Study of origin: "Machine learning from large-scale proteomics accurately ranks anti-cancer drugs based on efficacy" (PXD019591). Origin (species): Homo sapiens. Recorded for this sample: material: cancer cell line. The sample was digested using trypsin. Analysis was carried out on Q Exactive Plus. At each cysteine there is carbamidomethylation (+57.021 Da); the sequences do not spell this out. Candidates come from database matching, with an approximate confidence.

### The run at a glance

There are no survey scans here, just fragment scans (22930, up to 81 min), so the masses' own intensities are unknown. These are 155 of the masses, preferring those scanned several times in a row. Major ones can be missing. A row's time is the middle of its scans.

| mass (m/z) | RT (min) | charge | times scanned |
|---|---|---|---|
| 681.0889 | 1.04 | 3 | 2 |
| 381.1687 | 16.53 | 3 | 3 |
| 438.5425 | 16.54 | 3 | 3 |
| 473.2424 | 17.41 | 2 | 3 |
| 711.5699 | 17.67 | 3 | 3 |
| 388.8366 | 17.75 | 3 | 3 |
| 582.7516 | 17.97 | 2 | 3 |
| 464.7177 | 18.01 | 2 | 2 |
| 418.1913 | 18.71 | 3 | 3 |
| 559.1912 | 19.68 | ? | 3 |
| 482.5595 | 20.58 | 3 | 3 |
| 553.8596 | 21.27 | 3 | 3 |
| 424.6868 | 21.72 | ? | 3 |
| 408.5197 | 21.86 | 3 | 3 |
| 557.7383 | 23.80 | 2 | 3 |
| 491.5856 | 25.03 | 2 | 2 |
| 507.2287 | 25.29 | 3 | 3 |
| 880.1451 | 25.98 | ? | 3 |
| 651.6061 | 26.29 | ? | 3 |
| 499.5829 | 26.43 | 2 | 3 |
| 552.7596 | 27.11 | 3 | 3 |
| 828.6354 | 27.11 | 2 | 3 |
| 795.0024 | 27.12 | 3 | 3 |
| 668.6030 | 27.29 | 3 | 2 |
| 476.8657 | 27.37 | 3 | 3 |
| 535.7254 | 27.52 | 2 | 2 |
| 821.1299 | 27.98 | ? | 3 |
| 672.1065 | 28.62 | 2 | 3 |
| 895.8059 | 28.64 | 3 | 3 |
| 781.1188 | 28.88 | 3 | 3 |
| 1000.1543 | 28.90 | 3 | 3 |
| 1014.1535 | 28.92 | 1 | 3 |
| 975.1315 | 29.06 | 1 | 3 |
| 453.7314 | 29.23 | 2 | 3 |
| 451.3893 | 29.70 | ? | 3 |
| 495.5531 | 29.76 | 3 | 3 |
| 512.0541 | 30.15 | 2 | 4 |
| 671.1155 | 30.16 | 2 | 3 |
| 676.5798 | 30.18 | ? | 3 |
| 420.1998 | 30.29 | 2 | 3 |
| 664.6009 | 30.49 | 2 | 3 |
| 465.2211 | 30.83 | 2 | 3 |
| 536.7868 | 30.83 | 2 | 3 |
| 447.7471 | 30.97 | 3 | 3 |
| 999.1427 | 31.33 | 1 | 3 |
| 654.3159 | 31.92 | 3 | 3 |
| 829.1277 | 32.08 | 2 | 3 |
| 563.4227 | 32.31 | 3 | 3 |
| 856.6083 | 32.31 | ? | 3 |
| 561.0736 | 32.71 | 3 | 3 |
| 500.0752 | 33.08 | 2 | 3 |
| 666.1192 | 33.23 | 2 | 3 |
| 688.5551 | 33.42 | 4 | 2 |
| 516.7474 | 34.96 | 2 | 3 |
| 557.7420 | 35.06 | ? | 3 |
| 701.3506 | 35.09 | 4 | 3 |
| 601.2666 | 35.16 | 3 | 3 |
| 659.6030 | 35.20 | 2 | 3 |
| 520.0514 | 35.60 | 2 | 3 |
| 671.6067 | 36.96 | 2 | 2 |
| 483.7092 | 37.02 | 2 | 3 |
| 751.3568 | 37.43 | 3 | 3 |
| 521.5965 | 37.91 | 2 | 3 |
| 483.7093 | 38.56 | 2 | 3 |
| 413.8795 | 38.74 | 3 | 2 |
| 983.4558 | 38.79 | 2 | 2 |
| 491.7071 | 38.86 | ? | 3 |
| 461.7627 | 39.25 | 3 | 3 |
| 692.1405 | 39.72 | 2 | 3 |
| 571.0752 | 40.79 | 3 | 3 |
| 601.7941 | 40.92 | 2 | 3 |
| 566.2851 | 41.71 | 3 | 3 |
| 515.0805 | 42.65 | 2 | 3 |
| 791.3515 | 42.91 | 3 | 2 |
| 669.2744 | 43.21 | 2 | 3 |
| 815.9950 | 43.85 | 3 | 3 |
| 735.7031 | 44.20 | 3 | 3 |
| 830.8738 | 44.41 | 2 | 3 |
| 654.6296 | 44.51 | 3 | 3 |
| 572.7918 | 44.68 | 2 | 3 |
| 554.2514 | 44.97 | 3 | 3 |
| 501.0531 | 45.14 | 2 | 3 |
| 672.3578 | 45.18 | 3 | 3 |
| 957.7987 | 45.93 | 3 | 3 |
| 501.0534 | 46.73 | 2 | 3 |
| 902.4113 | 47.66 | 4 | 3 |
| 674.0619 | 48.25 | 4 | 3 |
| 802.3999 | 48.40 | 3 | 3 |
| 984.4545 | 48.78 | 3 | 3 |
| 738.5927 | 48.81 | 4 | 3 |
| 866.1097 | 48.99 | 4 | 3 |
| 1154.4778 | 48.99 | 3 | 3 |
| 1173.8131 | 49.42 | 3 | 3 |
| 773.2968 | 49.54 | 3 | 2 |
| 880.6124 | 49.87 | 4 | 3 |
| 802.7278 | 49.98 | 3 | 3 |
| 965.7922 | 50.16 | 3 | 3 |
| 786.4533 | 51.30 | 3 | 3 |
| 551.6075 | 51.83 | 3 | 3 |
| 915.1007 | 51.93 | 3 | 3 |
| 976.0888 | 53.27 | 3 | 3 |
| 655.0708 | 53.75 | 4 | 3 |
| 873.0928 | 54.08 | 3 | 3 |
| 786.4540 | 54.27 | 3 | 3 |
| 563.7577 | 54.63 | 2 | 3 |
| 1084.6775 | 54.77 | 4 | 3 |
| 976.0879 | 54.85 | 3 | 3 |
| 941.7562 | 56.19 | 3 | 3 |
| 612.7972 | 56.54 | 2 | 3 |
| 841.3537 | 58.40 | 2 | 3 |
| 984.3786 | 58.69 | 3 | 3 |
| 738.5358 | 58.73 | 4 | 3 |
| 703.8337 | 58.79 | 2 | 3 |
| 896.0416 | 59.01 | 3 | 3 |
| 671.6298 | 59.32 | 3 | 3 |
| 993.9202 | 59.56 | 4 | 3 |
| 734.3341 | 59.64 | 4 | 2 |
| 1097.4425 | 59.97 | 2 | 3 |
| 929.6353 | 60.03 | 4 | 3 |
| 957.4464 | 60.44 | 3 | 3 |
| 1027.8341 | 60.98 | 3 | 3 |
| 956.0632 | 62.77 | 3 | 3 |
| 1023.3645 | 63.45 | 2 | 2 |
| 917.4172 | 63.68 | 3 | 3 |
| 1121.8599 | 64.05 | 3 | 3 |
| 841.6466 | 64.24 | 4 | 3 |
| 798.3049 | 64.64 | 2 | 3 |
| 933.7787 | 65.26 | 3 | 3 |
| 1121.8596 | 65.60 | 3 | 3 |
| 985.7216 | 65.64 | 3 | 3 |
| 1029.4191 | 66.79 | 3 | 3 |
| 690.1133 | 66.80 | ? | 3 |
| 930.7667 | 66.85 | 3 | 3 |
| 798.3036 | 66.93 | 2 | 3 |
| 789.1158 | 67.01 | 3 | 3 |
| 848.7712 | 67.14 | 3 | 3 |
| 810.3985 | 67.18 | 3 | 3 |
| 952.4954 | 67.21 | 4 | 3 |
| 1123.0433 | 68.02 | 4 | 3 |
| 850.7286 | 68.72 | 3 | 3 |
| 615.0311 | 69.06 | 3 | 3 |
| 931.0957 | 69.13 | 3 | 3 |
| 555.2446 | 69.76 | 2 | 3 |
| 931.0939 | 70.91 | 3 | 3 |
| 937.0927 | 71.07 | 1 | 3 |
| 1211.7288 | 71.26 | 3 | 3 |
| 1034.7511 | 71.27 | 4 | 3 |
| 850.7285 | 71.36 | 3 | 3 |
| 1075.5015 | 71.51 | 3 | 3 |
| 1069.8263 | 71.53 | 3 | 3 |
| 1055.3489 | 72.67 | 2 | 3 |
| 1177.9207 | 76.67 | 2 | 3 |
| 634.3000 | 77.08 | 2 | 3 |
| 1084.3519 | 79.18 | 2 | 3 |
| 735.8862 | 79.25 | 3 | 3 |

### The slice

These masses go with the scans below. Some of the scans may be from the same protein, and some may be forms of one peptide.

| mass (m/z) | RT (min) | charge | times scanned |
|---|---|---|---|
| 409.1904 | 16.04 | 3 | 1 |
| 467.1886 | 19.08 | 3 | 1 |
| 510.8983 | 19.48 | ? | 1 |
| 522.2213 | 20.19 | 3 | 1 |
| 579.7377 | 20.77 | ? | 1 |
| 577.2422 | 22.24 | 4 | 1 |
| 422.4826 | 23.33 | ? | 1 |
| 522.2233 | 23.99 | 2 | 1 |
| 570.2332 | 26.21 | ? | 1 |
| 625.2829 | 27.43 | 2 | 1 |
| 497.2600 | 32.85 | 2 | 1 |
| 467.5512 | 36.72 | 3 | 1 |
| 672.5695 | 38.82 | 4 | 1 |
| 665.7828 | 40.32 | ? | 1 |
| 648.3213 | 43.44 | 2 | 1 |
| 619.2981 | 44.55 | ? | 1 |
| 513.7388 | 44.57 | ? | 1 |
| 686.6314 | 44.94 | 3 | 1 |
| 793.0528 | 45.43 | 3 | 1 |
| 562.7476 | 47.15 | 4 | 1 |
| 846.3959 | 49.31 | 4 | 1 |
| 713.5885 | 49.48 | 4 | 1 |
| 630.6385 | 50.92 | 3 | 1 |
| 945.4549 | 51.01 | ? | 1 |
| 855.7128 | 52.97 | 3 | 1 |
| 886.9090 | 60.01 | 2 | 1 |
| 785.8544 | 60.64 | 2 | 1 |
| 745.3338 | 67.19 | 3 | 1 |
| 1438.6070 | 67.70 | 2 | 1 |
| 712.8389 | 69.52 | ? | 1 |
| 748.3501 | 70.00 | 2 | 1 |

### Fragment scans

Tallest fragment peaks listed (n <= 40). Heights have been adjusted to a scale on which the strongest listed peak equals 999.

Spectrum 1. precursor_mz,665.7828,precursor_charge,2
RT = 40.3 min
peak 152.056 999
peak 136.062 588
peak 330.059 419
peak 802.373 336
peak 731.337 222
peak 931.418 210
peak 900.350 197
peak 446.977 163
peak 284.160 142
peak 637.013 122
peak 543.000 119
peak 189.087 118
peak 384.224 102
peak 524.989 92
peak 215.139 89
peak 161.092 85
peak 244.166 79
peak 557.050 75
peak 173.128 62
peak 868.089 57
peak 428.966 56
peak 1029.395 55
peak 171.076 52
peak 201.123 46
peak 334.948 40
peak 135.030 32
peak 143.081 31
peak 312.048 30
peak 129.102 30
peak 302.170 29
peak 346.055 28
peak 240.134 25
Peptide: TSLEASMEAS[+79.9663]PK
Certainty: 98%
Competing matches: -
From: MAP7 domain-containing protein 3 (MAP7D3, Q8IWC1)
Interpreted peaks: y2 +PK 244.166 | y8 900.350 | y9 +E 1029.395 | b2 +TS 189.087 | b3 +L 302.170 | y1-H2O 129.102 | y4-H3PO4 384.224 | y7-H3PO4 731.337 | y8-H3PO4 802.373 | y9-H3PO4 931.418 | b2-H2O 171.076 | b3-H2O 284.160 | a2 161.092

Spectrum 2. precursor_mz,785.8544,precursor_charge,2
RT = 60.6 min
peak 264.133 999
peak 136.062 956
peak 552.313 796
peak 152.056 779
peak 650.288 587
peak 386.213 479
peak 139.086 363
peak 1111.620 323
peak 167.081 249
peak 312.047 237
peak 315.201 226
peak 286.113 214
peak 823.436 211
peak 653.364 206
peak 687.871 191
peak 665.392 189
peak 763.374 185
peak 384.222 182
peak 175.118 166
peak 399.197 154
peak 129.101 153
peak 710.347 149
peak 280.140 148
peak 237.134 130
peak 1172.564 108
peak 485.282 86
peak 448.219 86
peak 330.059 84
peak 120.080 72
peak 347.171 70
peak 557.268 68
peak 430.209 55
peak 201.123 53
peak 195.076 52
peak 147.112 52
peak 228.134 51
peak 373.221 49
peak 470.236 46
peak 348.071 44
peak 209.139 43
Peptide: S[+79.9663]PPTTMLLPAS[+79.9663]PAK
Certainty: 99%
Competing matches: -
From: HMG domain-containing protein 4 (HMGXB4, Q9UGU5)
Interpreted peaks: y1 +K 147.112 | y3 +PA 315.201 | y6 +PAS[+79.9663] 650.288 | y7 +L 763.374 | y1-H2O 129.101 | y2-NH3 201.123 | y4-H3PO4 384.222 | y6-H3PO4 552.313 | y7-H3PO4 665.392 | y11-H3PO4 1111.620 | y13-H3PO4++ 653.364 | b2-H3PO4 167.081 | b3-H3PO4 264.133 | b7-H3PO4 710.347 | b8-H3PO4 823.436

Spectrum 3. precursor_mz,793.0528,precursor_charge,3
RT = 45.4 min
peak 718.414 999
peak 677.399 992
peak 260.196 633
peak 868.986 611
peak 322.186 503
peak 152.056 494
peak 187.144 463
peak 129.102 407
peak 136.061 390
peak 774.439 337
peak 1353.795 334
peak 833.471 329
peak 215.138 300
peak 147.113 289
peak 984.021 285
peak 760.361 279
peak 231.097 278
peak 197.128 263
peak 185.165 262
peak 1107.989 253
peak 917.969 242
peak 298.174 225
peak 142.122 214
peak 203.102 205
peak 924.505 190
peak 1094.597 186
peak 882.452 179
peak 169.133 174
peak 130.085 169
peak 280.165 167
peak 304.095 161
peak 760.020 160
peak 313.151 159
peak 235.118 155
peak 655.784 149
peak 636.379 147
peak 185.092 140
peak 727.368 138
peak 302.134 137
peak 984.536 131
Peptide: LTTEATQT[+79.9663]PVS[+79.9663]NKKPVFDLK
Certainty: 60%
Competing matches: LTTEAT[+79.9663]QTPVS[+79.9663]NKKPVFDLK - 30%
These differ only in where the modification sits.
From: Nucleolar and spindle-associated protein 1 (NUSAP1, Q9BXS6)
Interpreted peaks (best match): y1 +K 147.113 | y2 +L 260.196 | y6 718.414 | b2 +LT 215.138 | y1-H2O 129.102 | y1-NH3 130.085 | y12-H3PO4 1353.795 | y12-H3PO4++ 677.399 | y15-H3PO4++ 882.452 | y16-H3PO4++ 917.969 | b2-H2O 197.128 | b3-H2O 298.174 | b7-H2O 727.368 | a2 187.144 | int(TT-H2O) 185.092 | int(TT) 203.102 | int(TE) 231.097 | int(TEA) 302.134

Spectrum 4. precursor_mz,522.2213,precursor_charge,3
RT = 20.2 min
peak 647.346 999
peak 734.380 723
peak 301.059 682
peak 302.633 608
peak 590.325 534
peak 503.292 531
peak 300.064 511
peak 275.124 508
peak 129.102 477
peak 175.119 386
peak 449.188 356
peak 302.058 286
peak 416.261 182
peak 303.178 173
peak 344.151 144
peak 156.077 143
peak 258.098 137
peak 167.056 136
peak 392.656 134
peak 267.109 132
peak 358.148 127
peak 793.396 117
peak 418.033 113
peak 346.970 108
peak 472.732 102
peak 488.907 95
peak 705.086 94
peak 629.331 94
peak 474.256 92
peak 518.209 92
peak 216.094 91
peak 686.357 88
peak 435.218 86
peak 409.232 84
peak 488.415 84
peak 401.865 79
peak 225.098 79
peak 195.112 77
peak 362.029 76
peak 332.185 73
Peptide: HHS[+79.9663]SSSQSGSSIQR
Certainty: 30%
Competing matches: HHSSSS[+79.9663]QSGSSIQR - 25%; HHSSS[+79.9663]SQSGSSIQR - 25%; HHSS[+79.9663]SSQSGSSIQR - 15%
These differ only in where the modification sits.
From: Zinc finger CCCH domain-containing protein 13 (ZC3H13, Q5T200)
Interpreted peaks (best match): y1 +R 175.119 | y2 +Q 303.178 | y3 +I 416.261 | y4 +S 503.292 | y5 +S 590.325 | y6 +G 647.346 | y7 +S 734.380 | b2 +HH 275.124 | y6-H2O 629.331 | b4-H3PO4++ 216.094 | b5-H3PO4 518.209

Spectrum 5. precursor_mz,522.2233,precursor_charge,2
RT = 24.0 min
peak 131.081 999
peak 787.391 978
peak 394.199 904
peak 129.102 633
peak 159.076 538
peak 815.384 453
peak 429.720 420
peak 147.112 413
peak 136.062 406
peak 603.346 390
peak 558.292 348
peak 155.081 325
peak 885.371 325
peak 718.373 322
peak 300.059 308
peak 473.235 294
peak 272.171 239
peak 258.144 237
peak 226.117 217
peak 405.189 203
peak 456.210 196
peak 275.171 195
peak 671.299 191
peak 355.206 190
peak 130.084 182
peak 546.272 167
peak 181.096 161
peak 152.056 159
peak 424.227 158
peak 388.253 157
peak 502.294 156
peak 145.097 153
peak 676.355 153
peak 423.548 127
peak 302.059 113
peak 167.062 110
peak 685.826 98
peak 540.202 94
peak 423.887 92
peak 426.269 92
Peptide: SAS[+79.9663]DTNLQK
Certainty: 99%
Competing matches: -
From: Bridge-like lipid transfer protein family member 3B (BLTP3B, A0JNW5)
Interpreted peaks: y1 +K 147.112 | y2 +Q 275.171 | y3 +L 388.253 | y4 +N 502.294 | y5 +T 603.346 | y6 +D 718.373 | y7 +S[+79.9663] 885.371 | b2 +SA 159.076 | y1-H2O 129.102 | y1-NH3 130.084 | y2-NH3 258.144 | y7-H3PO4 787.391 | y7-H3PO4++ 394.199 | y8-H3PO4++ 429.720 | b7-H3PO4 671.299 | a2 131.081 | p-H3PO4++ 473.235

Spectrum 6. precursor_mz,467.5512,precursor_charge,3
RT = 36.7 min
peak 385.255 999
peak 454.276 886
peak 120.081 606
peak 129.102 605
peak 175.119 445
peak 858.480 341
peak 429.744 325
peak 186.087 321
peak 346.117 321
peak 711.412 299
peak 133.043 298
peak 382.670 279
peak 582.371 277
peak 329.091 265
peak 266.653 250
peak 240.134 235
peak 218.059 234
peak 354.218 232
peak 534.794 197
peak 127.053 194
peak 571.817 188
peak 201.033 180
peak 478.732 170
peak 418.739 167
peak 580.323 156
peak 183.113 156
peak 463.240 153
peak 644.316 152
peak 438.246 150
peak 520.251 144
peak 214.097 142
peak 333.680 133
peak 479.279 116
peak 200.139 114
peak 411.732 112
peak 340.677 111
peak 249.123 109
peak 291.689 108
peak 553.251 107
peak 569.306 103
Peptide: CGQVFEKS[+79.9663]PLR
Certainty: 99%
Competing matches: -
From: Large ribosomal subunit protein eL20 (RPL18A, Q02543)
Interpreted peaks: y1 +R 175.119 | y3 +PL 385.255 | y5++ +KS[+79.9663] 340.677 | y7++ +FE 478.732 | b2 +CG 218.059 | b3 +Q 346.117 | y4-H3PO4 454.276 | y5-H3PO4 582.371 | y5-H3PO4++ 291.689 | y6-H3PO4 711.412 | y7-H3PO4 858.480 | y7-H3PO4++ 429.744 | y8-H3PO4++ 479.279 | y10-H3PO4++ 571.817 | b3-NH3 329.091 | a1 133.043 | int(GQ) 186.087 | imm(F) 120.081

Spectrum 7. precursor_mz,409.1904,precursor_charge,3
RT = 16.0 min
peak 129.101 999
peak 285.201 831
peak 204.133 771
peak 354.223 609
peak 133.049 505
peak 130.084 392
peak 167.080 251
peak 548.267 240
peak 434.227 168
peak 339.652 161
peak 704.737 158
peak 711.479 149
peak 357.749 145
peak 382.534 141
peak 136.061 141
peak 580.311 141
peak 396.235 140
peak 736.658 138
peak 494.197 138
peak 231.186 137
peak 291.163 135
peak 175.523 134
Peptide: RKS[+79.9663]PENTEGK
Certainty: 99%
Competing matches: -
From: High mobility group nucleosome-binding domain-containing protein 3 (HMGN3, Q15651)
Interpreted peaks: y2 +GK 204.133 | y4 +TE 434.227 | y5 +N 548.267 | b2 +RK 285.201 | b5++ +S[+79.9663]PE 339.652 | y1-H2O 129.101 | y1-NH3 130.084 | b3-H3PO4 354.223 | b5-H3PO4 580.311

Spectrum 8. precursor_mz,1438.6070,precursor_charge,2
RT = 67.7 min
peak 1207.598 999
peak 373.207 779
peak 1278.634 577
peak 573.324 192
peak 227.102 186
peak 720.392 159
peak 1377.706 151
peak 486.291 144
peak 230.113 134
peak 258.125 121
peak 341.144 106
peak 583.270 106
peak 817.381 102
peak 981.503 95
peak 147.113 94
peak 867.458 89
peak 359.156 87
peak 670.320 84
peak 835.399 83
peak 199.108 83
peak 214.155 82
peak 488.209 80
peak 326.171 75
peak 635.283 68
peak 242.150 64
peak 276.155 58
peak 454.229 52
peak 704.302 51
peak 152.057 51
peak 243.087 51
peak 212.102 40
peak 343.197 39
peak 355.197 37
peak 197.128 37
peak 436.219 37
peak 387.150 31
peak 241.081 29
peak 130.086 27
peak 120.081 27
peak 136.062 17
Peptide: QITQEEDDS[+79.9663]DEEVAPENFFSLPEK
Certainty: 99%
Competing matches: -
From: Proline-rich protein PRCC (PRCC, Q92733)
Interpreted peaks: y1 +K 147.113 | y2 +E 276.155 | y3 +P 373.207 | y4 +L 486.291 | y5 +S 573.324 | y6 +F 720.392 | y7 +F 867.458 | y8 +N 981.503 | y10 +PE 1207.598 | y11 +A 1278.634 | y12 +V 1377.706 | b2 +QI 242.150 | b3 +T 343.197 | y1-NH3 130.086 | y3-H2O 355.197 | b3-NH3 326.171 | b4-NH3 454.229 | b5-NH3 583.270 | a2 214.155 | int(PE-CO) 199.108 | int(TQ-H2O) 212.102 | int(PE) 227.102 | int(TQ) 230.113 | int(PEN) 341.144 | int(TQE) 359.156 | int(QEE) 387.150 | int(PENFF) 635.283 | imm(F) 120.081

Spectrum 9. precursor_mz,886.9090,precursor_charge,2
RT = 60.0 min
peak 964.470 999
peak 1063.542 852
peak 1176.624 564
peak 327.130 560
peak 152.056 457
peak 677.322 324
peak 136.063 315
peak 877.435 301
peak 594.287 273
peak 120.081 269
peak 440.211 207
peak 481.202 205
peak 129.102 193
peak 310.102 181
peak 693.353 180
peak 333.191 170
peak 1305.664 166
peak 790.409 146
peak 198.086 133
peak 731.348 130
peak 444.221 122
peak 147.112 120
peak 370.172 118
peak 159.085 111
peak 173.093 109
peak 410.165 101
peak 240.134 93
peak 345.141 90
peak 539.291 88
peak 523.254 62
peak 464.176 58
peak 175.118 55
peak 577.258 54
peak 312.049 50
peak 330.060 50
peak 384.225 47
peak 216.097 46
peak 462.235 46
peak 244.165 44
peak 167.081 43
Peptide: ATS[+79.9663]QEIVSSISQEWK
Certainty: 90%
Competing matches: AT[+79.9663]SQEIVSSISQEWK - 10%
These differ only in where the modification sits.
From: Phosphatidylinositol 4-phosphate 5-kinase type-1 beta (PIP5K1B, O14986)
Interpreted peaks (best match): y1 +K 147.112 | y2 +W 333.191 | y3 +E 462.235 | y5 +SQ 677.322 | y6 +I 790.409 | y7 +S 877.435 | y8 +S 964.470 | y9 +V 1063.542 | y10 +I 1176.624 | y11 +E 1305.664 | b2 +AT 173.093 | y1-H2O 129.102 | y3-H2O 444.221 | b4-H3PO4 370.172 | int(SQ-H2O) 198.086 | int(SQ) 216.097 | int(SQE-H2O) 327.130 | int(SQE) 345.141

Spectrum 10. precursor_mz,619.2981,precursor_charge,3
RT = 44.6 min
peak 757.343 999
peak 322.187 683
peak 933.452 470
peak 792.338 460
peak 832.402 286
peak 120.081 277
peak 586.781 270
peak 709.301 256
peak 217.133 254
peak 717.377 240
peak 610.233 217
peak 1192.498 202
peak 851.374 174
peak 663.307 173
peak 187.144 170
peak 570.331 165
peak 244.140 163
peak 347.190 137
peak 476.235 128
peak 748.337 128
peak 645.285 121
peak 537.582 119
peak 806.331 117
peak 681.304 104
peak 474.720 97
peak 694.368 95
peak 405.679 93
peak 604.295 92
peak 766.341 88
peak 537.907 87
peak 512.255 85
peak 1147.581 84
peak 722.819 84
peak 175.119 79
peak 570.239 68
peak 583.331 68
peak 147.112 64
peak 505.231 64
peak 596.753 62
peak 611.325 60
Peptide: RST[+79.9663]QGVTLTDLQEAEK
Certainty: 80%
Competing matches: RS[+79.9663]TQGVTLTDLQEAEK - 20%
These differ only in where the modification sits.
From: Protein phosphatase 1 regulatory subunit 12A (PPP1R12A, O14974)
Interpreted peaks (best match): y1 +K 147.112 | y3 +AE 347.190 | y4 +E 476.235 | y5 +Q 604.295 | y6 +L 717.377 | y7 +D 832.402 | y8 +T 933.452 | y10 +TL 1147.581 | b2 +RS 244.140 | b5 +T[+79.9663]QG 610.233 | b6 +V 709.301 | b7++ +T 405.679 | b5-H3PO4 512.255 | b6-H3PO4 611.325 | b7-H2O 792.338 | a6 681.304

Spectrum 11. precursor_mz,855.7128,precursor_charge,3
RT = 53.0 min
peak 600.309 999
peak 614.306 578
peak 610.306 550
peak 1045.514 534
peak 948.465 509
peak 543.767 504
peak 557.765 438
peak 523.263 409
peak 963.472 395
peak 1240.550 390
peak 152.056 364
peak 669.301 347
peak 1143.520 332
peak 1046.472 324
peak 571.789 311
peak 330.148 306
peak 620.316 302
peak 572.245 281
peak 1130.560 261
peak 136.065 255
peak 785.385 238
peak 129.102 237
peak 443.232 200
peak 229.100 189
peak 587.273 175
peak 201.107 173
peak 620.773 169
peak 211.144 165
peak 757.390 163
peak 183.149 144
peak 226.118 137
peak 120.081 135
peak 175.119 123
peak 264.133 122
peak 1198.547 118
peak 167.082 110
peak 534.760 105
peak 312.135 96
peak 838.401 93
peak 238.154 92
Peptide: IPMTPTSSFVS[+79.9663]PPPPTAS[+79.9663]PHSNR
Certainty: 60%
Competing matches: IPMTPTSSFVS[+79.9663]PPPPT[+79.9663]ASPHSNR - 10%; IPMTPTS[+79.9663]SFVSPPPPTAS[+79.9663]PHSNR - 5%; IPMTPTSS[+79.9663]FVSPPPPTAS[+79.9663]PHSNR - 5%
These differ only in where the modification sits.
From: Interferon regulatory factor 2-binding protein 2 (IRF2BP2, Q7Z5L9), if the peptide is right
Interpreted peaks (best match): y1 +R 175.119 | y5 610.306 | y10++ 572.245 | y11 +P 1240.550 | y11++ 620.773 | y12++ +P 669.301 | b2 +IP 211.144 | b4 +MT 443.232 | y9-H3PO4 948.465 | y10-H3PO4 1045.514 | y10-H3PO4++ 523.263 | y11-H3PO4++ 571.789 | y12-H3PO4++ 620.316 | b11-H3PO4 1130.560 | b20-H3PO4++ 1046.472 | a2 183.149 | int(PM) 229.100 | int(PMT-H2O) 312.135 | int(PMT) 330.148 | imm(F) 120.081

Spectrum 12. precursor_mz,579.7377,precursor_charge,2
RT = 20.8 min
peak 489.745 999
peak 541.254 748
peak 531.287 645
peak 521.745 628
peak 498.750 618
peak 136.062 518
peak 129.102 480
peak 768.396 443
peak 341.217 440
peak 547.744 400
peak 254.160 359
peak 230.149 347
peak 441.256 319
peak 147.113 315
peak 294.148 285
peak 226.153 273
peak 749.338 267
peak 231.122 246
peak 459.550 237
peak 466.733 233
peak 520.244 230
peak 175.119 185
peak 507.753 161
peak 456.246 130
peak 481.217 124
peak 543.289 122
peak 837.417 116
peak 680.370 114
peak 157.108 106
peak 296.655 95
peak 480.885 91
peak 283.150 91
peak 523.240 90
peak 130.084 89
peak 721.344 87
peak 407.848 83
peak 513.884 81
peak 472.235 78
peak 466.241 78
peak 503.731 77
Peptide: RPMSS[+79.9663]PEM[+15.9949]K
Certainty: 98%
Competing matches: -
From: Host cell factor 1 (HCFC1, P51610)
Interpreted peaks: y1 +K 147.113 | y2 +M[+15.9949] 294.148 | y4 +PE 520.244 | b2 +RP 254.160 | b4 +MS 472.235 | y1-H2O 129.102 | y1-NH3 130.084 | y2-CH4SO 230.149 | y4-CH4SO 456.246 | b5-H3PO4 541.254

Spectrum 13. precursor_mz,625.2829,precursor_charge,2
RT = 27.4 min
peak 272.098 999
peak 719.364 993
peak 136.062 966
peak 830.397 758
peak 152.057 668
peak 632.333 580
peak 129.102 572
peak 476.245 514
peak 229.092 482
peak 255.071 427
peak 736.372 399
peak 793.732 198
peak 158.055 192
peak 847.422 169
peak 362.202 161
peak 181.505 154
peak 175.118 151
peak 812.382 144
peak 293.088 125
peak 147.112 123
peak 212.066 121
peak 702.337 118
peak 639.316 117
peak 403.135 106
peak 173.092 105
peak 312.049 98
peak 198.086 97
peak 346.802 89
Peptide: [+43.0058]-NNMQSGVNNTK
Certainty: 85%
Competing matches: -
From: NADH dehydrogenase [ubiquinone] iron-sulfur protein 4, mitochondrial (NDUFS4, O43181)
Interpreted peaks: y1 +K 147.112 | y3 +NT 362.202 | y4 +N 476.245 | y6 +GV 632.333 | y7 +S 719.364 | y8 +Q 847.422 | b1 +[+43.0058]-N 158.055 | b2 +N 272.098 | b3 +M 403.135 | y1-H2O 129.102 | y7-NH3 702.337 | y8-NH3 830.397 | b2-NH3 255.071 | int(NN) 229.092

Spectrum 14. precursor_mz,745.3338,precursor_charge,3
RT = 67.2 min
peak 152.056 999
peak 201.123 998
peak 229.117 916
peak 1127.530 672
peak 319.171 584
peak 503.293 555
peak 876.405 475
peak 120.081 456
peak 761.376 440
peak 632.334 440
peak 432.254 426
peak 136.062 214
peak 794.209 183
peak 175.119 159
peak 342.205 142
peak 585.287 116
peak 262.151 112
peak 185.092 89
Peptide: DLLTEGQSFS[+79.9663]SLDEEALGSR
Certainty: 35%
Competing matches: DLLTEGQS[+79.9663]FSSLDEEALGSR - 30%; DLLTEGQSFSS[+79.9663]LDEEALGSR - 25%; DLLT[+79.9663]EGQSFSSLDEEALGSR - 5%
These differ only in where the modification sits.
From: Phosphatidylinositol 4-phosphate 5-kinase type-1 beta (PIP5K1B, O14986)
Interpreted peaks (best match): y1 +R 175.119 | y2 +S 262.151 | y3 +G 319.171 | y4 +L 432.254 | y5 +A 503.293 | y6 +E 632.334 | y7 +E 761.376 | y8 +D 876.405 | b2 +DL 229.117 | b3 +L 342.205 | a2 201.123 | imm(F) 120.081

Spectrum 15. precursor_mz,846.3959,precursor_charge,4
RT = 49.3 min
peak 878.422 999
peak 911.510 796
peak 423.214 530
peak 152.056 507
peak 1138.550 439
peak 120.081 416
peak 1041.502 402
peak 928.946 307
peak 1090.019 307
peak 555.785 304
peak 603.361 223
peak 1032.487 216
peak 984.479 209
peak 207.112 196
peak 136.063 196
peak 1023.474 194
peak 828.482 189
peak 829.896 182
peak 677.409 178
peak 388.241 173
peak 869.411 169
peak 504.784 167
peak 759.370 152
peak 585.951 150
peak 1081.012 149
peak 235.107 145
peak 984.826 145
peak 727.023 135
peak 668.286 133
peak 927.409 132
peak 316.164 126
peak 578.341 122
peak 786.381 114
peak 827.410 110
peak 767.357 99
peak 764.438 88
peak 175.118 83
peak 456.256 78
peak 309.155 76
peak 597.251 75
Peptide: FSVIRPQT[+79.9663]PPPQTPSSCLTPVS[+79.9663]PGTSDGRR
Certainty: 75%
Competing matches: FSVIRPQT[+79.9663]PPPQTPSSCLT[+79.9663]PVSPGTSDGRR - 5%
These differ only in where the modification sits.
From: Structure-specific endonuclease subunit SLX4 (SLX4, Q8IY92), if the peptide is right
Interpreted peaks (best match): y1 +R 175.118 | y3 +GR 388.241 | y8++ 423.214 | y17++ 927.409 | b2 +FS 235.107 | b5 +VIR 603.361 | b7 +PQ 828.482 | y8-H2O 827.410 | y11-H3PO4++ 555.785 | y15-H3PO4++ 786.381 | y16-H3PO4++ 829.896 | y17-H3PO4++ 878.422 | y18-H3PO4++ 928.946 | y20-H3PO4++ 1041.502 | y21-H3PO4++ 1090.019 | y22-H3PO4++ 1138.550 | b3-H2O 316.164 | b8-H3PO4 911.510 | b8-H3PO4++ 456.256 | b9-H3PO4++ 504.784 | a2 207.112 | imm(F) 120.081

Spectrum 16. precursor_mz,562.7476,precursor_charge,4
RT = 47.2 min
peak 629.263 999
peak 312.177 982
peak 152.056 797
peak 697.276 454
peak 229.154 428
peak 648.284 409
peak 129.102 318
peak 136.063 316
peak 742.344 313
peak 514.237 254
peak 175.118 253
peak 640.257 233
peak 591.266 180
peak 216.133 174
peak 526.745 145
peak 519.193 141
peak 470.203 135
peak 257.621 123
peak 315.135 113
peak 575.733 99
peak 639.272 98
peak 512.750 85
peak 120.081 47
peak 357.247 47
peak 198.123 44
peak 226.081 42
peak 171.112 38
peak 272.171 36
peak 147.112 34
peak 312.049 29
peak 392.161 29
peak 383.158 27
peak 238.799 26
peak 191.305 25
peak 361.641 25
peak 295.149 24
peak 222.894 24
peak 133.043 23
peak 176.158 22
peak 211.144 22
Peptide: SKS[+79.9663]LCHDEIENLLDSDHR
Certainty: 55%
Competing matches: S[+79.9663]KSLCHDEIENLLDSDHR - 45%
These differ only in where the modification sits.
From: M-phase inducer phosphatase 2 (CDC25B, P30305)
Interpreted peaks (best match): y1 +R 175.118 | y2 +H 312.177 | y4 +SD 514.237 | y4++ 257.621 | y5 +D 629.263 | y5++ 315.135 | y6 +L 742.344 | b2 +SK 216.133 | b8++ 519.193 | b9++ +I 575.733 | b10++ +E 640.257 | b11++ +N 697.276 | y2-NH3 295.149 | b2-H2O 198.123 | b8-H3PO4++ 470.203 | b9-H3PO4++ 526.745 | b10-H3PO4++ 591.266 | b11-H3PO4++ 648.284 | imm(C(cam)) 133.043

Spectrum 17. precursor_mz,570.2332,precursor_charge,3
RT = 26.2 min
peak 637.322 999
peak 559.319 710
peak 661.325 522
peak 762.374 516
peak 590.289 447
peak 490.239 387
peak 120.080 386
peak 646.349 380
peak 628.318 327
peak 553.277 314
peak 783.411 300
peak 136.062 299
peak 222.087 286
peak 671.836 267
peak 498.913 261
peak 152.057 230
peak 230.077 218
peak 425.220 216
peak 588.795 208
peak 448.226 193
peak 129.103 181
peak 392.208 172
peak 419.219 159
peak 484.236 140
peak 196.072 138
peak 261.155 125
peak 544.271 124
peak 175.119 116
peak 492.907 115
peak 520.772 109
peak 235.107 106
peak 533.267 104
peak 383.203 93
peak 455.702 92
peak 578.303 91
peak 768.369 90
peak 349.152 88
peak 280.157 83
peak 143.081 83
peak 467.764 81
Peptide: S[+79.9663]TS[+79.9663]PAGQHHSPISSR
Certainty: 65%
Competing matches: ST[+79.9663]S[+79.9663]PAGQHHSPISSR - 30%
These differ only in where the modification sits.
From: Zinc finger CCCH domain-containing protein 13 (ZC3H13, Q5T200)
Interpreted peaks (best match): y1 +R 175.119 | y5 559.319 | y6 +S 646.349 | y7 +H 783.411 | y7++ 392.208 | y10++ +GQH 553.277 | y11++ +A 588.795 | y12++ +P 637.322 | y12+++ 425.220 | y7-H2O++ 383.203 | y10-H2O++ 544.271 | y12-H2O++ 628.318 | y13-H3PO4++ 671.836

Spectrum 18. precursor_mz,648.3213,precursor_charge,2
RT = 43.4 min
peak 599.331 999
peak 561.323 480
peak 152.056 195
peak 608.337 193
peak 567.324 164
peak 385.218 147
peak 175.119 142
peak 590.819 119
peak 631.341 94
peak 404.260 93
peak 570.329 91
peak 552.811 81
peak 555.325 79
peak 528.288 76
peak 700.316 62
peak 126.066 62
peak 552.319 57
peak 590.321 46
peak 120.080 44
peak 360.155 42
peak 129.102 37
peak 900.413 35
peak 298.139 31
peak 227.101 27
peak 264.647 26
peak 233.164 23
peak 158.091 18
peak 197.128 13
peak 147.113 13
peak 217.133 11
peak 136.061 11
Peptide: unidentified

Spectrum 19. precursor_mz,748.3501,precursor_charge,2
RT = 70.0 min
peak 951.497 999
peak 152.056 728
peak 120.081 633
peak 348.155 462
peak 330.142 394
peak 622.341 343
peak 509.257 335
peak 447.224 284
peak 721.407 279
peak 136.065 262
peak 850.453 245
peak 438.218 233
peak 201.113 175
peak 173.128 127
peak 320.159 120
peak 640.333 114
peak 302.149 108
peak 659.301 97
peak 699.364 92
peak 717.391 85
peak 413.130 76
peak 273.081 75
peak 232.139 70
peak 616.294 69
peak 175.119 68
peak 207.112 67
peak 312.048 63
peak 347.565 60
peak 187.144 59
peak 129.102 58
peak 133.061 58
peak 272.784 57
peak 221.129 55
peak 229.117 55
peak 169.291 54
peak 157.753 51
Peptide: [+42.0106]-ASFVTEVLAHS[+79.9663]GR
Certainty: 99%
Competing matches: -
From: Centromere/kinetochore protein zw10 homolog (ZW10, O43264)
Interpreted peaks: y1 +R 175.119 | y2 +G 232.139 | b3 +[+42.0106]-ASF 348.155 | b4 +V 447.224 | y4-H3PO4 438.218 | y5-H3PO4 509.257 | y6-H3PO4 622.341 | y7-H3PO4 721.407 | y8-H3PO4 850.453 | y9-H3PO4 951.497 | b3-H2O 330.142 | b6-H2O 659.301 | a3 320.159 | p-H3PO4++ 699.364 | int(EV) 229.117 | imm(F) 120.081

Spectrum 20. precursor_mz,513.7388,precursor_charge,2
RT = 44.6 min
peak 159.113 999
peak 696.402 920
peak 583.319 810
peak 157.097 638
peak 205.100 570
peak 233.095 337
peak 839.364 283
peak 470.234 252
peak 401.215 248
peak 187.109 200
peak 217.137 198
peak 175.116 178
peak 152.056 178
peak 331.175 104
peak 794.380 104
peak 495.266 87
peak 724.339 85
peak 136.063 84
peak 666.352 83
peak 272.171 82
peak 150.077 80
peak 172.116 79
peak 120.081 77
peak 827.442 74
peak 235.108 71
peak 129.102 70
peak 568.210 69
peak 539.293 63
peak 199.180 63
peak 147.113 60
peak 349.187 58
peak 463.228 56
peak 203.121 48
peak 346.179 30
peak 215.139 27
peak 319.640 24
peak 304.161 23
Peptide: TMIIS[+79.9663]PER
Certainty: 99%
Competing matches: -
From: Splicing factor 3B subunit 1 (SF3B1, O75533)
Interpreted peaks: y1 +R 175.116 | y2 +E 304.161 | y3 +P 401.215 | y4 +S[+79.9663] 568.210 | y6 +II 794.380 | b2 +TM 233.095 | b3 +I 346.179 | y4-H3PO4 470.234 | y5-H3PO4 583.319 | y6-H3PO4 696.402 | y7-H3PO4 827.442 | a2 205.100

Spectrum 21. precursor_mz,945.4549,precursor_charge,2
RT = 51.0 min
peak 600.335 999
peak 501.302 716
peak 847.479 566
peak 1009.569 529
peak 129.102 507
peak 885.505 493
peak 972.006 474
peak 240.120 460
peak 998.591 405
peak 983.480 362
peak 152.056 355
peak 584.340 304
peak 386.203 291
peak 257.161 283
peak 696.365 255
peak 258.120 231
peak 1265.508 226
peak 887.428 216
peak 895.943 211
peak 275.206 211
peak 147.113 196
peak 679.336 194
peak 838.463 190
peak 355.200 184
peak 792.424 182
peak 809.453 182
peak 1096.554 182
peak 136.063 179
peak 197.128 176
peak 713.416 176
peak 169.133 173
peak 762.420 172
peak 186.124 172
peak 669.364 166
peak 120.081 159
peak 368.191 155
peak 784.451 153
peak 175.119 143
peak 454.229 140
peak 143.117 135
Peptide: GISQT[+79.9663]NLITTVT[+79.9663]PEKK
Certainty: 85%
Competing matches: GIS[+79.9663]QTNLITTVT[+79.9663]PEKK - 10%
These differ only in where the modification sits.
From: Band 4.1-like protein 3 (EPB41L3, Q9Y2J2)
Interpreted peaks (best match): y1 +K 147.113 | y2 +K 275.206 | y4 +PE 501.302 | y8 983.480 | y9 +I 1096.554 | b4 386.203 | y1-H2O 129.102 | y5-H3PO4 584.340 | y7-H3PO4 784.451 | y8-H3PO4 885.505 | y9-H3PO4 998.591 | b4-H2O 368.191 | b7-H3PO4 696.365 | b8-H3PO4 809.453 | a2 143.117 | int(PEK) 355.200

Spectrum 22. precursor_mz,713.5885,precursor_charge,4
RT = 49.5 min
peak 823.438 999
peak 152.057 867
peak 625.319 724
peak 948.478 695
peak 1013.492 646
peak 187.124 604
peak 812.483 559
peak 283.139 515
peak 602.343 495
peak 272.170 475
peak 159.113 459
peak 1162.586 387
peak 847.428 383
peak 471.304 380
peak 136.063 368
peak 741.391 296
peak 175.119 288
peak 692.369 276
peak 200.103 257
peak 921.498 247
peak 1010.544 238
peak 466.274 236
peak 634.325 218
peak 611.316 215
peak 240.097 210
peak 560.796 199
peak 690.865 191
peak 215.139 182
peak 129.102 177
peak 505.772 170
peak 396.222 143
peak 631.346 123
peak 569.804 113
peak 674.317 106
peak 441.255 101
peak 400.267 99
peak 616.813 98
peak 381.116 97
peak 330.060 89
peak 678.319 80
Peptide: SVISHSVTSDMQTIEQES[+79.9663]PIMAKPR
Certainty: 99%
Competing matches: -
From: ADP-ribosylation factor GTPase-activating protein 3 (ARFGAP3, Q9NP61)
Interpreted peaks: y1 +R 175.119 | y2 +P 272.170 | y3 +K 400.267 | y4 +A 471.304 | y5 +M 602.343 | y7 +PI 812.483 | b6 611.316 | b10 1013.492 | y8-H3PO4++ 441.255 | y9-H3PO4 1010.544 | y9-H3PO4++ 505.772 | y10-H3PO4++ 569.804 | y11-H3PO4++ 634.325 | y11-H2O++ 674.317 | y12-H3PO4++ 690.865 | y13-H3PO4++ 741.391 | b7-H2O 692.369 | b13-H2O++ 678.319 | a2 159.113 | int(TI) 215.139

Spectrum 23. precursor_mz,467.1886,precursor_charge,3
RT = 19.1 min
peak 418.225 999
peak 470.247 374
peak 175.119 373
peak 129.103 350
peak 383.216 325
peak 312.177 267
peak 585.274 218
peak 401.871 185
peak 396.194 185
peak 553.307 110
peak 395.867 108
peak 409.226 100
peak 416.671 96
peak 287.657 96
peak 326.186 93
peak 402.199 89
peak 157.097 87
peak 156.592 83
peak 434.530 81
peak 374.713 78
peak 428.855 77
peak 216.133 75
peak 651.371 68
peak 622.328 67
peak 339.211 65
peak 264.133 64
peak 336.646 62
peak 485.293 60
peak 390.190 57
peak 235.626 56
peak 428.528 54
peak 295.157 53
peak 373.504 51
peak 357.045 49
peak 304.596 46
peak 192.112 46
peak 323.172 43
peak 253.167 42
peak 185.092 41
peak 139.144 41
Peptide: LRS[+79.9663]PS[+79.9663]NDSAHR
Certainty: 99%
Competing matches: -
From: Zinc finger CCCH domain-containing protein 13 (ZC3H13, Q5T200)
Interpreted peaks: y1 +R 175.119 | y2 +H 312.177 | y2++ 156.592 | y3 +A 383.216 | y3++ 192.112 | y4 +S 470.247 | y4++ 235.626 | y5 +D 585.274 | b2-NH3 253.167 | b3-H3PO4 339.211 | b7-H3PO4++ 416.671 | p-H3PO4+++ 434.530

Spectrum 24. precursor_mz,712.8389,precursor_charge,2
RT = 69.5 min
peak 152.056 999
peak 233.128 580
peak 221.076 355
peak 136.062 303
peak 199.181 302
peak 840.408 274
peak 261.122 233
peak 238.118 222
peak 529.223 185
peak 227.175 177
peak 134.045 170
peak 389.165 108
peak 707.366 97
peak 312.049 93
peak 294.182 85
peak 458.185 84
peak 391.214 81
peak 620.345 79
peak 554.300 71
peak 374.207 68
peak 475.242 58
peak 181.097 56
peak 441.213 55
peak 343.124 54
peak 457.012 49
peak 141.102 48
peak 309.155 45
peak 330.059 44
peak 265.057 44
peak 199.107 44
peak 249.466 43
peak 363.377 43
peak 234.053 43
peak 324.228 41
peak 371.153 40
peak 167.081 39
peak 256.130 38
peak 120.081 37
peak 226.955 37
Peptide: LLPYPTLAS[+79.9663]PASD
Certainty: 95%
Competing matches: -
From: TCF3 fusion partner (TFPT, P0C1Z6)
Interpreted peaks: y1 +D 134.045 | y2 +S 221.076 | y4 +PA 389.165 | b2 +LL 227.175 | b3 +P 324.228 | y4-H2O 371.153 | y5-H3PO4 458.185 | y6-H3PO4 529.223 | y9-H3PO4 840.408 | a2 199.181 | int(PAS-H2O) 238.118 | int(PAS) 256.130 | int(LPY) 374.207

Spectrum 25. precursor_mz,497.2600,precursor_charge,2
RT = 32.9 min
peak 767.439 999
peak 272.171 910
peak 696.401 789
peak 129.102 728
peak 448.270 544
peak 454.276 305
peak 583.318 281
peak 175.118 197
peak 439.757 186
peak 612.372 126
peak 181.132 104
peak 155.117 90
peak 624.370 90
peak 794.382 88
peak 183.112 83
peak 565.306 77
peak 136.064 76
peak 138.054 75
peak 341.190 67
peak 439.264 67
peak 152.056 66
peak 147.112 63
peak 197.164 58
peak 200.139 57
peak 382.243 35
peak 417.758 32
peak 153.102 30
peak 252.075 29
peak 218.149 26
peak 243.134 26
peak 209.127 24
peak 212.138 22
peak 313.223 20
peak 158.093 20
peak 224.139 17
Peptide: KALEIS[+79.9663]PR
Certainty: 99%
Competing matches: -
From: Structure-specific endonuclease subunit SLX4 (SLX4, Q8IY92)
Interpreted peaks: y1 +R 175.118 | y2 +P 272.171 | y6 794.382 | b2 +KA 200.139 | b3 +L 313.223 | y1-NH3 158.093 | y3-H3PO4 341.190 | y4-H3PO4 454.276 | y5-H3PO4 583.318 | y6-H3PO4 696.401 | y7-H3PO4 767.439 | b2-NH3 183.112 | b6-H3PO4 624.370 | p-H3PO4++ 448.270 | int(LE) 243.134

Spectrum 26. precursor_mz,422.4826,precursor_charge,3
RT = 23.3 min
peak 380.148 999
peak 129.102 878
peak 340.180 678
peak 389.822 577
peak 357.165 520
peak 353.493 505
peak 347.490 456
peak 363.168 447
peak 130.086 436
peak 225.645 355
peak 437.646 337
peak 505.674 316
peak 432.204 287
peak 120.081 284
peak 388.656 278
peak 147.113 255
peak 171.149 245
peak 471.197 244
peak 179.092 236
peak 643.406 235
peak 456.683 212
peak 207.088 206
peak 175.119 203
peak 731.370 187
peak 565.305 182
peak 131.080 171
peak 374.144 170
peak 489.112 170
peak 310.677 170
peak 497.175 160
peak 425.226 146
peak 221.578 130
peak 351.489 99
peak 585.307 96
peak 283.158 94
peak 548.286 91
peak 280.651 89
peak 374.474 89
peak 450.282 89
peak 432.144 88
Peptide: S[+79.9663]HS[+79.9663]DNDRFK
Certainty: 99%
Competing matches: -
From: Serine/arginine-rich splicing factor 10 (SRSF10, O75494)
Interpreted peaks: y1 +K 147.113 | y3 +RF 450.282 | y3++ 225.645 | y4 +D 565.305 | y4++ 283.158 | y5++ +N 340.180 | y1-H2O 129.102 | y1-NH3 130.086 | y4-NH3 548.286 | y7-H3PO4++ 432.204 | b2-H3PO4 207.088 | b4-H3PO4 489.112 | b7-H3PO4++ 437.646 | p-H3PO4+++ 389.822 | imm(F) 120.081

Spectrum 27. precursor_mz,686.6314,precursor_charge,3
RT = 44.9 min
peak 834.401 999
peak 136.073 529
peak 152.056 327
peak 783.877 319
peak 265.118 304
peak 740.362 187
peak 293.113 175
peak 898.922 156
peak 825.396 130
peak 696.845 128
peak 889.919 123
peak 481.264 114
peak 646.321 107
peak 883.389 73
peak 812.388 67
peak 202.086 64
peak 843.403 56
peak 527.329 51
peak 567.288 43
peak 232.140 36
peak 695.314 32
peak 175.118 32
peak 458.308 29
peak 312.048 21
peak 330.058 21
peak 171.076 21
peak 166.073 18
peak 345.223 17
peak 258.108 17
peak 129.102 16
Peptide: YETSSTSAGDRYDS[+79.9663]LLGR
Certainty: 99%
Competing matches: -
From: Protein phosphatase 1 regulatory subunit 12A (PPP1R12A, O14974)
Interpreted peaks: y1 +R 175.118 | y2 +G 232.140 | y3 +L 345.223 | y4 +L 458.308 | y12++ 695.314 | y16++ 883.389 | b2 +YE 293.113 | y5-H3PO4 527.329 | y8-H3PO4++ 481.264 | y10-H3PO4++ 567.288 | y12-H3PO4++ 646.321 | y13-H3PO4++ 696.845 | y14-H3PO4++ 740.362 | y15-H3PO4++ 783.877 | y16-H3PO4++ 834.401 | y17-H3PO4++ 898.922 | a2 265.118 | imm(Y) 136.073

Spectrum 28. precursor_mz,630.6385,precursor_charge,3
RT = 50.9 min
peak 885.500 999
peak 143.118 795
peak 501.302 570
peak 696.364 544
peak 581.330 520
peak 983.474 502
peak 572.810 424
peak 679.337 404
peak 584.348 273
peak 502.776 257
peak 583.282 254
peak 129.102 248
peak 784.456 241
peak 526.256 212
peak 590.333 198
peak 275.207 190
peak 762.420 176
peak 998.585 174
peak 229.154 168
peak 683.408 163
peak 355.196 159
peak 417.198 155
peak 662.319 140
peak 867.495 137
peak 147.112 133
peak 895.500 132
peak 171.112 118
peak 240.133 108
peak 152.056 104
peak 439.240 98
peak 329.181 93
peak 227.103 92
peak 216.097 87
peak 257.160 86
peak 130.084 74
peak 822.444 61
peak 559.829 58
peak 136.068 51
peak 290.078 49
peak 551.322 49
The same neutral mass as scan 21, at another charge and at about the same time. A modification may sit on another residue here, which would move the fragments between the two sites. The peaks in common include scan 21's y1, y2, y4 and y8.
Peptide: GIS[+79.9663]QTNLITTVT[+79.9663]PEKK
Certainty: 75%
Competing matches: GISQT[+79.9663]NLITTVT[+79.9663]PEKK - 25%
These differ only in where the modification sits.
From: Band 4.1-like protein 3 (EPB41L3, Q9Y2J2)
Interpreted peaks (best match): y1 +K 147.112 | y2 +K 275.207 | y4 +PE 501.302 | y8 983.474 | b2 +GI 171.112 | y1-H2O 129.102 | y1-NH3 130.084 | y6-H3PO4 683.408 | y7-H3PO4 784.456 | y8-H3PO4 885.500 | y9-H3PO4 998.585 | b3-H3PO4 240.133 | b6-H3PO4 583.282 | b7-H3PO4 696.364 | a2 143.118 | int(TN) 216.097 | int(PE) 227.103 | int(TNL) 329.181 | int(PEK) 355.196

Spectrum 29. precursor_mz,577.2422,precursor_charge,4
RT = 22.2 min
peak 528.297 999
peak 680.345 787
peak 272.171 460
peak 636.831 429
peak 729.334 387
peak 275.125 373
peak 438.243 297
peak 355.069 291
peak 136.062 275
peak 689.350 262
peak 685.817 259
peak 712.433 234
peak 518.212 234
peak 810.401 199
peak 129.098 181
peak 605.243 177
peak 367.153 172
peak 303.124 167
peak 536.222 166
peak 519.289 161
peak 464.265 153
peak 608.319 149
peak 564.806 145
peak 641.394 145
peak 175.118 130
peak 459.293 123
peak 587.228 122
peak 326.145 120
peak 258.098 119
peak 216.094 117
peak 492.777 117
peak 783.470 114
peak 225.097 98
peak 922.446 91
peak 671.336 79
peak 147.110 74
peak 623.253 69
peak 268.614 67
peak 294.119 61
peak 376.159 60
Peptide: HHSSSSQSGSSIQRHS[+79.9663]PS[+79.9663]PR
Certainty: 70%
Competing matches: HHSSSSQSGS[+79.9663]SIQRHSPS[+79.9663]PR - 5%
These differ only in where the modification sits.
From: Zinc finger CCCH domain-containing protein 13 (ZC3H13, Q5T200), if the peptide is right
Interpreted peaks (best match): y1 +R 175.118 | y2 +P 272.171 | b2 +HH 275.125 | b4++ +SS 225.097 | b5 +S 536.222 | b5++ 268.614 | b6 +S 623.253 | b7++ +Q 376.159 | y4-H3PO4 438.243 | y12-H3PO4++ 685.817 | y13-H3PO4++ 729.334 | b4-H2O++ 216.094 | b5-H2O 518.212 | b6-H2O 605.243 | b6-H2O++ 303.124 | b7-H2O++ 367.153

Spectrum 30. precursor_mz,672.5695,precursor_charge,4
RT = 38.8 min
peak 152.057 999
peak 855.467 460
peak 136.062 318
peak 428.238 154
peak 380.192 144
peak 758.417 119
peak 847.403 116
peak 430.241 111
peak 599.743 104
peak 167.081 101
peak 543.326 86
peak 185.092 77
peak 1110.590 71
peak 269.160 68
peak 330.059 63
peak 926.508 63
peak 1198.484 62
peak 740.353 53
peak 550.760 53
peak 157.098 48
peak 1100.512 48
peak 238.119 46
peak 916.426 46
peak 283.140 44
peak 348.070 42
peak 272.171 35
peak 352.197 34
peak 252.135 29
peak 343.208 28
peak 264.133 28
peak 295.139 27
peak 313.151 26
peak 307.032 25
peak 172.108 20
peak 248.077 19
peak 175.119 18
Peptide: SPS[+79.9663]PPTQHTGQPPGQPSAPSQLSAPR
Certainty: 50%
Competing matches: S[+79.9663]PSPPTQHTGQPPGQPSAPSQLSAPR - 25%; SPSPPTQHT[+79.9663]GQPPGQPSAPSQLSAPR - 5%; SPSPPT[+79.9663]QHTGQPPGQPSAPSQLSAPR - 5%
These differ only in where the modification sits.
From: Rho GTPase-activating protein 17 (ARHGAP17, Q68EM7)
Interpreted peaks (best match): y1 +R 175.119 | y2 +P 272.171 | y3 +A 343.208 | y3++ 172.108 | y4 +S 430.241 | y5 +L 543.326 | y7 +SQ 758.417 | y8 +P 855.467 | y8++ 428.238 | y9 +A 926.508 | y11 +PS 1110.590 | b2 +SP 185.092 | b11 1198.484 | b11++ 599.743 | b2-H2O 167.081 | b11-H3PO4 1100.512 | b11-H3PO4++ 550.760 | b15-H3PO4++ 740.353 | a2 157.098 | int(PPG) 252.135 | int(GQP) 283.140 | int(QPS-H2O) 295.139 | int(QPS) 313.151 | int(GQPP) 380.192

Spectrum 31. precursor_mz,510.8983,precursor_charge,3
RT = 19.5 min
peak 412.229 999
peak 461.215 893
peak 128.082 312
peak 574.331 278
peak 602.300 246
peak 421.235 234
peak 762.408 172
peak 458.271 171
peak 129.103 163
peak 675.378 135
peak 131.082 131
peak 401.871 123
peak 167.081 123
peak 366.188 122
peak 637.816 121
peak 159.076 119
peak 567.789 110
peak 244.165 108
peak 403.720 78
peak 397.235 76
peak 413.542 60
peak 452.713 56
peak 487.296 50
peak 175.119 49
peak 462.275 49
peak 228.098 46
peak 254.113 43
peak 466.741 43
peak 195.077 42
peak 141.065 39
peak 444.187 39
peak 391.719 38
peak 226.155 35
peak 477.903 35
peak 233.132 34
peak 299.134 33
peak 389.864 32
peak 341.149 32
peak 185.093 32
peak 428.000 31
Peptide: ASAS[+79.9663]PSTSSTSSRPK
Certainty: 98%
Competing matches: -
From: Phosphatase and actin regulator 2 (PHACTR2, O75167)
Interpreted peaks: y2 +PK 244.165 | y4 +SR 487.296 | y5 +S 574.331 | y6 +T 675.378 | y7 +S 762.408 | y11++ 567.789 | b2 +AS 159.076 | y1-H2O 129.103 | y2-H2O 226.155 | y9-H2O++ 466.741 | y12-H3PO4++ 602.300 | y13-H3PO4++ 637.816 | b2-H2O 141.065 | b4-H3PO4 299.134 | a2 131.082

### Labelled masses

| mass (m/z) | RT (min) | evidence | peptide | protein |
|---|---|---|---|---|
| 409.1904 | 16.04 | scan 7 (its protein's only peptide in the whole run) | RKS[+79.9663]PENTEGK | HMGN3 (rests on one peptide) |
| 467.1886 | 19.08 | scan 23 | LRS[+79.9663]PS[+79.9663]NDSAHR | ZC3H13 |
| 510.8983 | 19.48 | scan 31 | ASAS[+79.9663]PSTSSTSSRPK | PHACTR2 |
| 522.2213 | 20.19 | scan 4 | HHS[+79.9663]SSSQSGSSIQR (site uncertain) | ZC3H13 |
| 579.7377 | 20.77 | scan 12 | RPMSS[+79.9663]PEM[+15.9949]K | HCFC1 |
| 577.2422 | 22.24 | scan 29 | HHSSSSQSGSSIQRHS[+79.9663]PS[+79.9663]PR (uncertain) | ZC3H13, if the peptide is right |
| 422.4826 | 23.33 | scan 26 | S[+79.9663]HS[+79.9663]DNDRFK | SRSF10 |
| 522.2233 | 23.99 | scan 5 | SAS[+79.9663]DTNLQK | BLTP3B |
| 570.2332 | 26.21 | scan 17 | S[+79.9663]TS[+79.9663]PAGQHHSPISSR (site uncertain) | ZC3H13 |
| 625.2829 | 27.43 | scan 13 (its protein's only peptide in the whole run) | [+43.0058]-NNMQSGVNNTK | NDUFS4 (rests on one peptide) |
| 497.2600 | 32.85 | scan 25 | KALEIS[+79.9663]PR | SLX4 |
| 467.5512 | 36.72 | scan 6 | CGQVFEKS[+79.9663]PLR | RPL18A |
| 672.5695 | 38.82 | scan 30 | SPS[+79.9663]PPTQHTGQPPGQPSAPSQLSAPR (site uncertain) | ARHGAP17 |
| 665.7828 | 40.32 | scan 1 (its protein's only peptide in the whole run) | TSLEASMEAS[+79.9663]PK | MAP7D3 (rests on one peptide) |
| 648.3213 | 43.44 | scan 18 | no label | - |
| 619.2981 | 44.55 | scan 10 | RST[+79.9663]QGVTLTDLQEAEK (site uncertain) | PPP1R12A |
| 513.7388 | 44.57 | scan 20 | TMIIS[+79.9663]PER | SF3B1 |
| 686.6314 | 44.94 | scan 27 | YETSSTSAGDRYDS[+79.9663]LLGR | PPP1R12A |
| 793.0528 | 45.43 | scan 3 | LTTEATQT[+79.9663]PVS[+79.9663]NKKPVFDLK (site uncertain) | NUSAP1 |
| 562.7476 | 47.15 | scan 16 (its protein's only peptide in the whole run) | SKS[+79.9663]LCHDEIENLLDSDHR (site uncertain) | CDC25B (rests on one peptide) |
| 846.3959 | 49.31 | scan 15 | FSVIRPQT[+79.9663]PPPQTPSSCLTPVS[+79.9663]PGTSDGRR (uncertain) | SLX4, if the peptide is right |
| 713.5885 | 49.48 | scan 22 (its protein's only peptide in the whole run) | SVISHSVTSDMQTIEQES[+79.9663]PIMAKPR | ARFGAP3 (rests on one peptide) |
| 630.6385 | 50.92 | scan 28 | GIS[+79.9663]QTNLITTVT[+79.9663]PEKK (site uncertain) | EPB41L3 |
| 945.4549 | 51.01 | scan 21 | GISQT[+79.9663]NLITTVT[+79.9663]PEKK (site uncertain) | EPB41L3 |
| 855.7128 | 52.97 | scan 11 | IPMTPTSSFVS[+79.9663]PPPPTAS[+79.9663]PHSNR (uncertain) | IRF2BP2, if the peptide is right |
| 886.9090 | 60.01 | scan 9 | ATS[+79.9663]QEIVSSISQEWK (site uncertain) | PIP5K1B |
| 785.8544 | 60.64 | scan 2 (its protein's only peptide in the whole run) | S[+79.9663]PPTTMLLPAS[+79.9663]PAK | HMGXB4 (rests on one peptide) |
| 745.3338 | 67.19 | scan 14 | DLLTEGQSFS[+79.9663]SLDEEALGSR (site uncertain) | PIP5K1B |
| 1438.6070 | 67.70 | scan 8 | QITQEEDDS[+79.9663]DEEVAPENFFSLPEK | PRCC |
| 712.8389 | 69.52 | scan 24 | LLPYPTLAS[+79.9663]PASD | TFPT |
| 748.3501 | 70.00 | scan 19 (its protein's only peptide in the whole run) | [+42.0106]-ASFVTEVLAHS[+79.9663]GR | ZW10 (rests on one peptide) |

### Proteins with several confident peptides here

- Scans 4, 17 and 23: 3 peptides of Zinc finger CCCH domain-containing protein 13 (ZC3H13, Q5T200). These scans cover residues 316-344 and 1206-1216 of its 1668 residues. Scan 29 may belong here too.
- Scans 9 and 14: 2 peptides of Phosphatidylinositol 4-phosphate 5-kinase type-1 beta (PIP5K1B, O14986). These scans cover residues 419-433 and 438-457 of its 540 residues.
- Scans 10 and 27: 2 peptides of Protein phosphatase 1 regulatory subunit 12A (PPP1R12A, O14974). These scans cover residues 694-709 and 890-907 of its 1030 residues.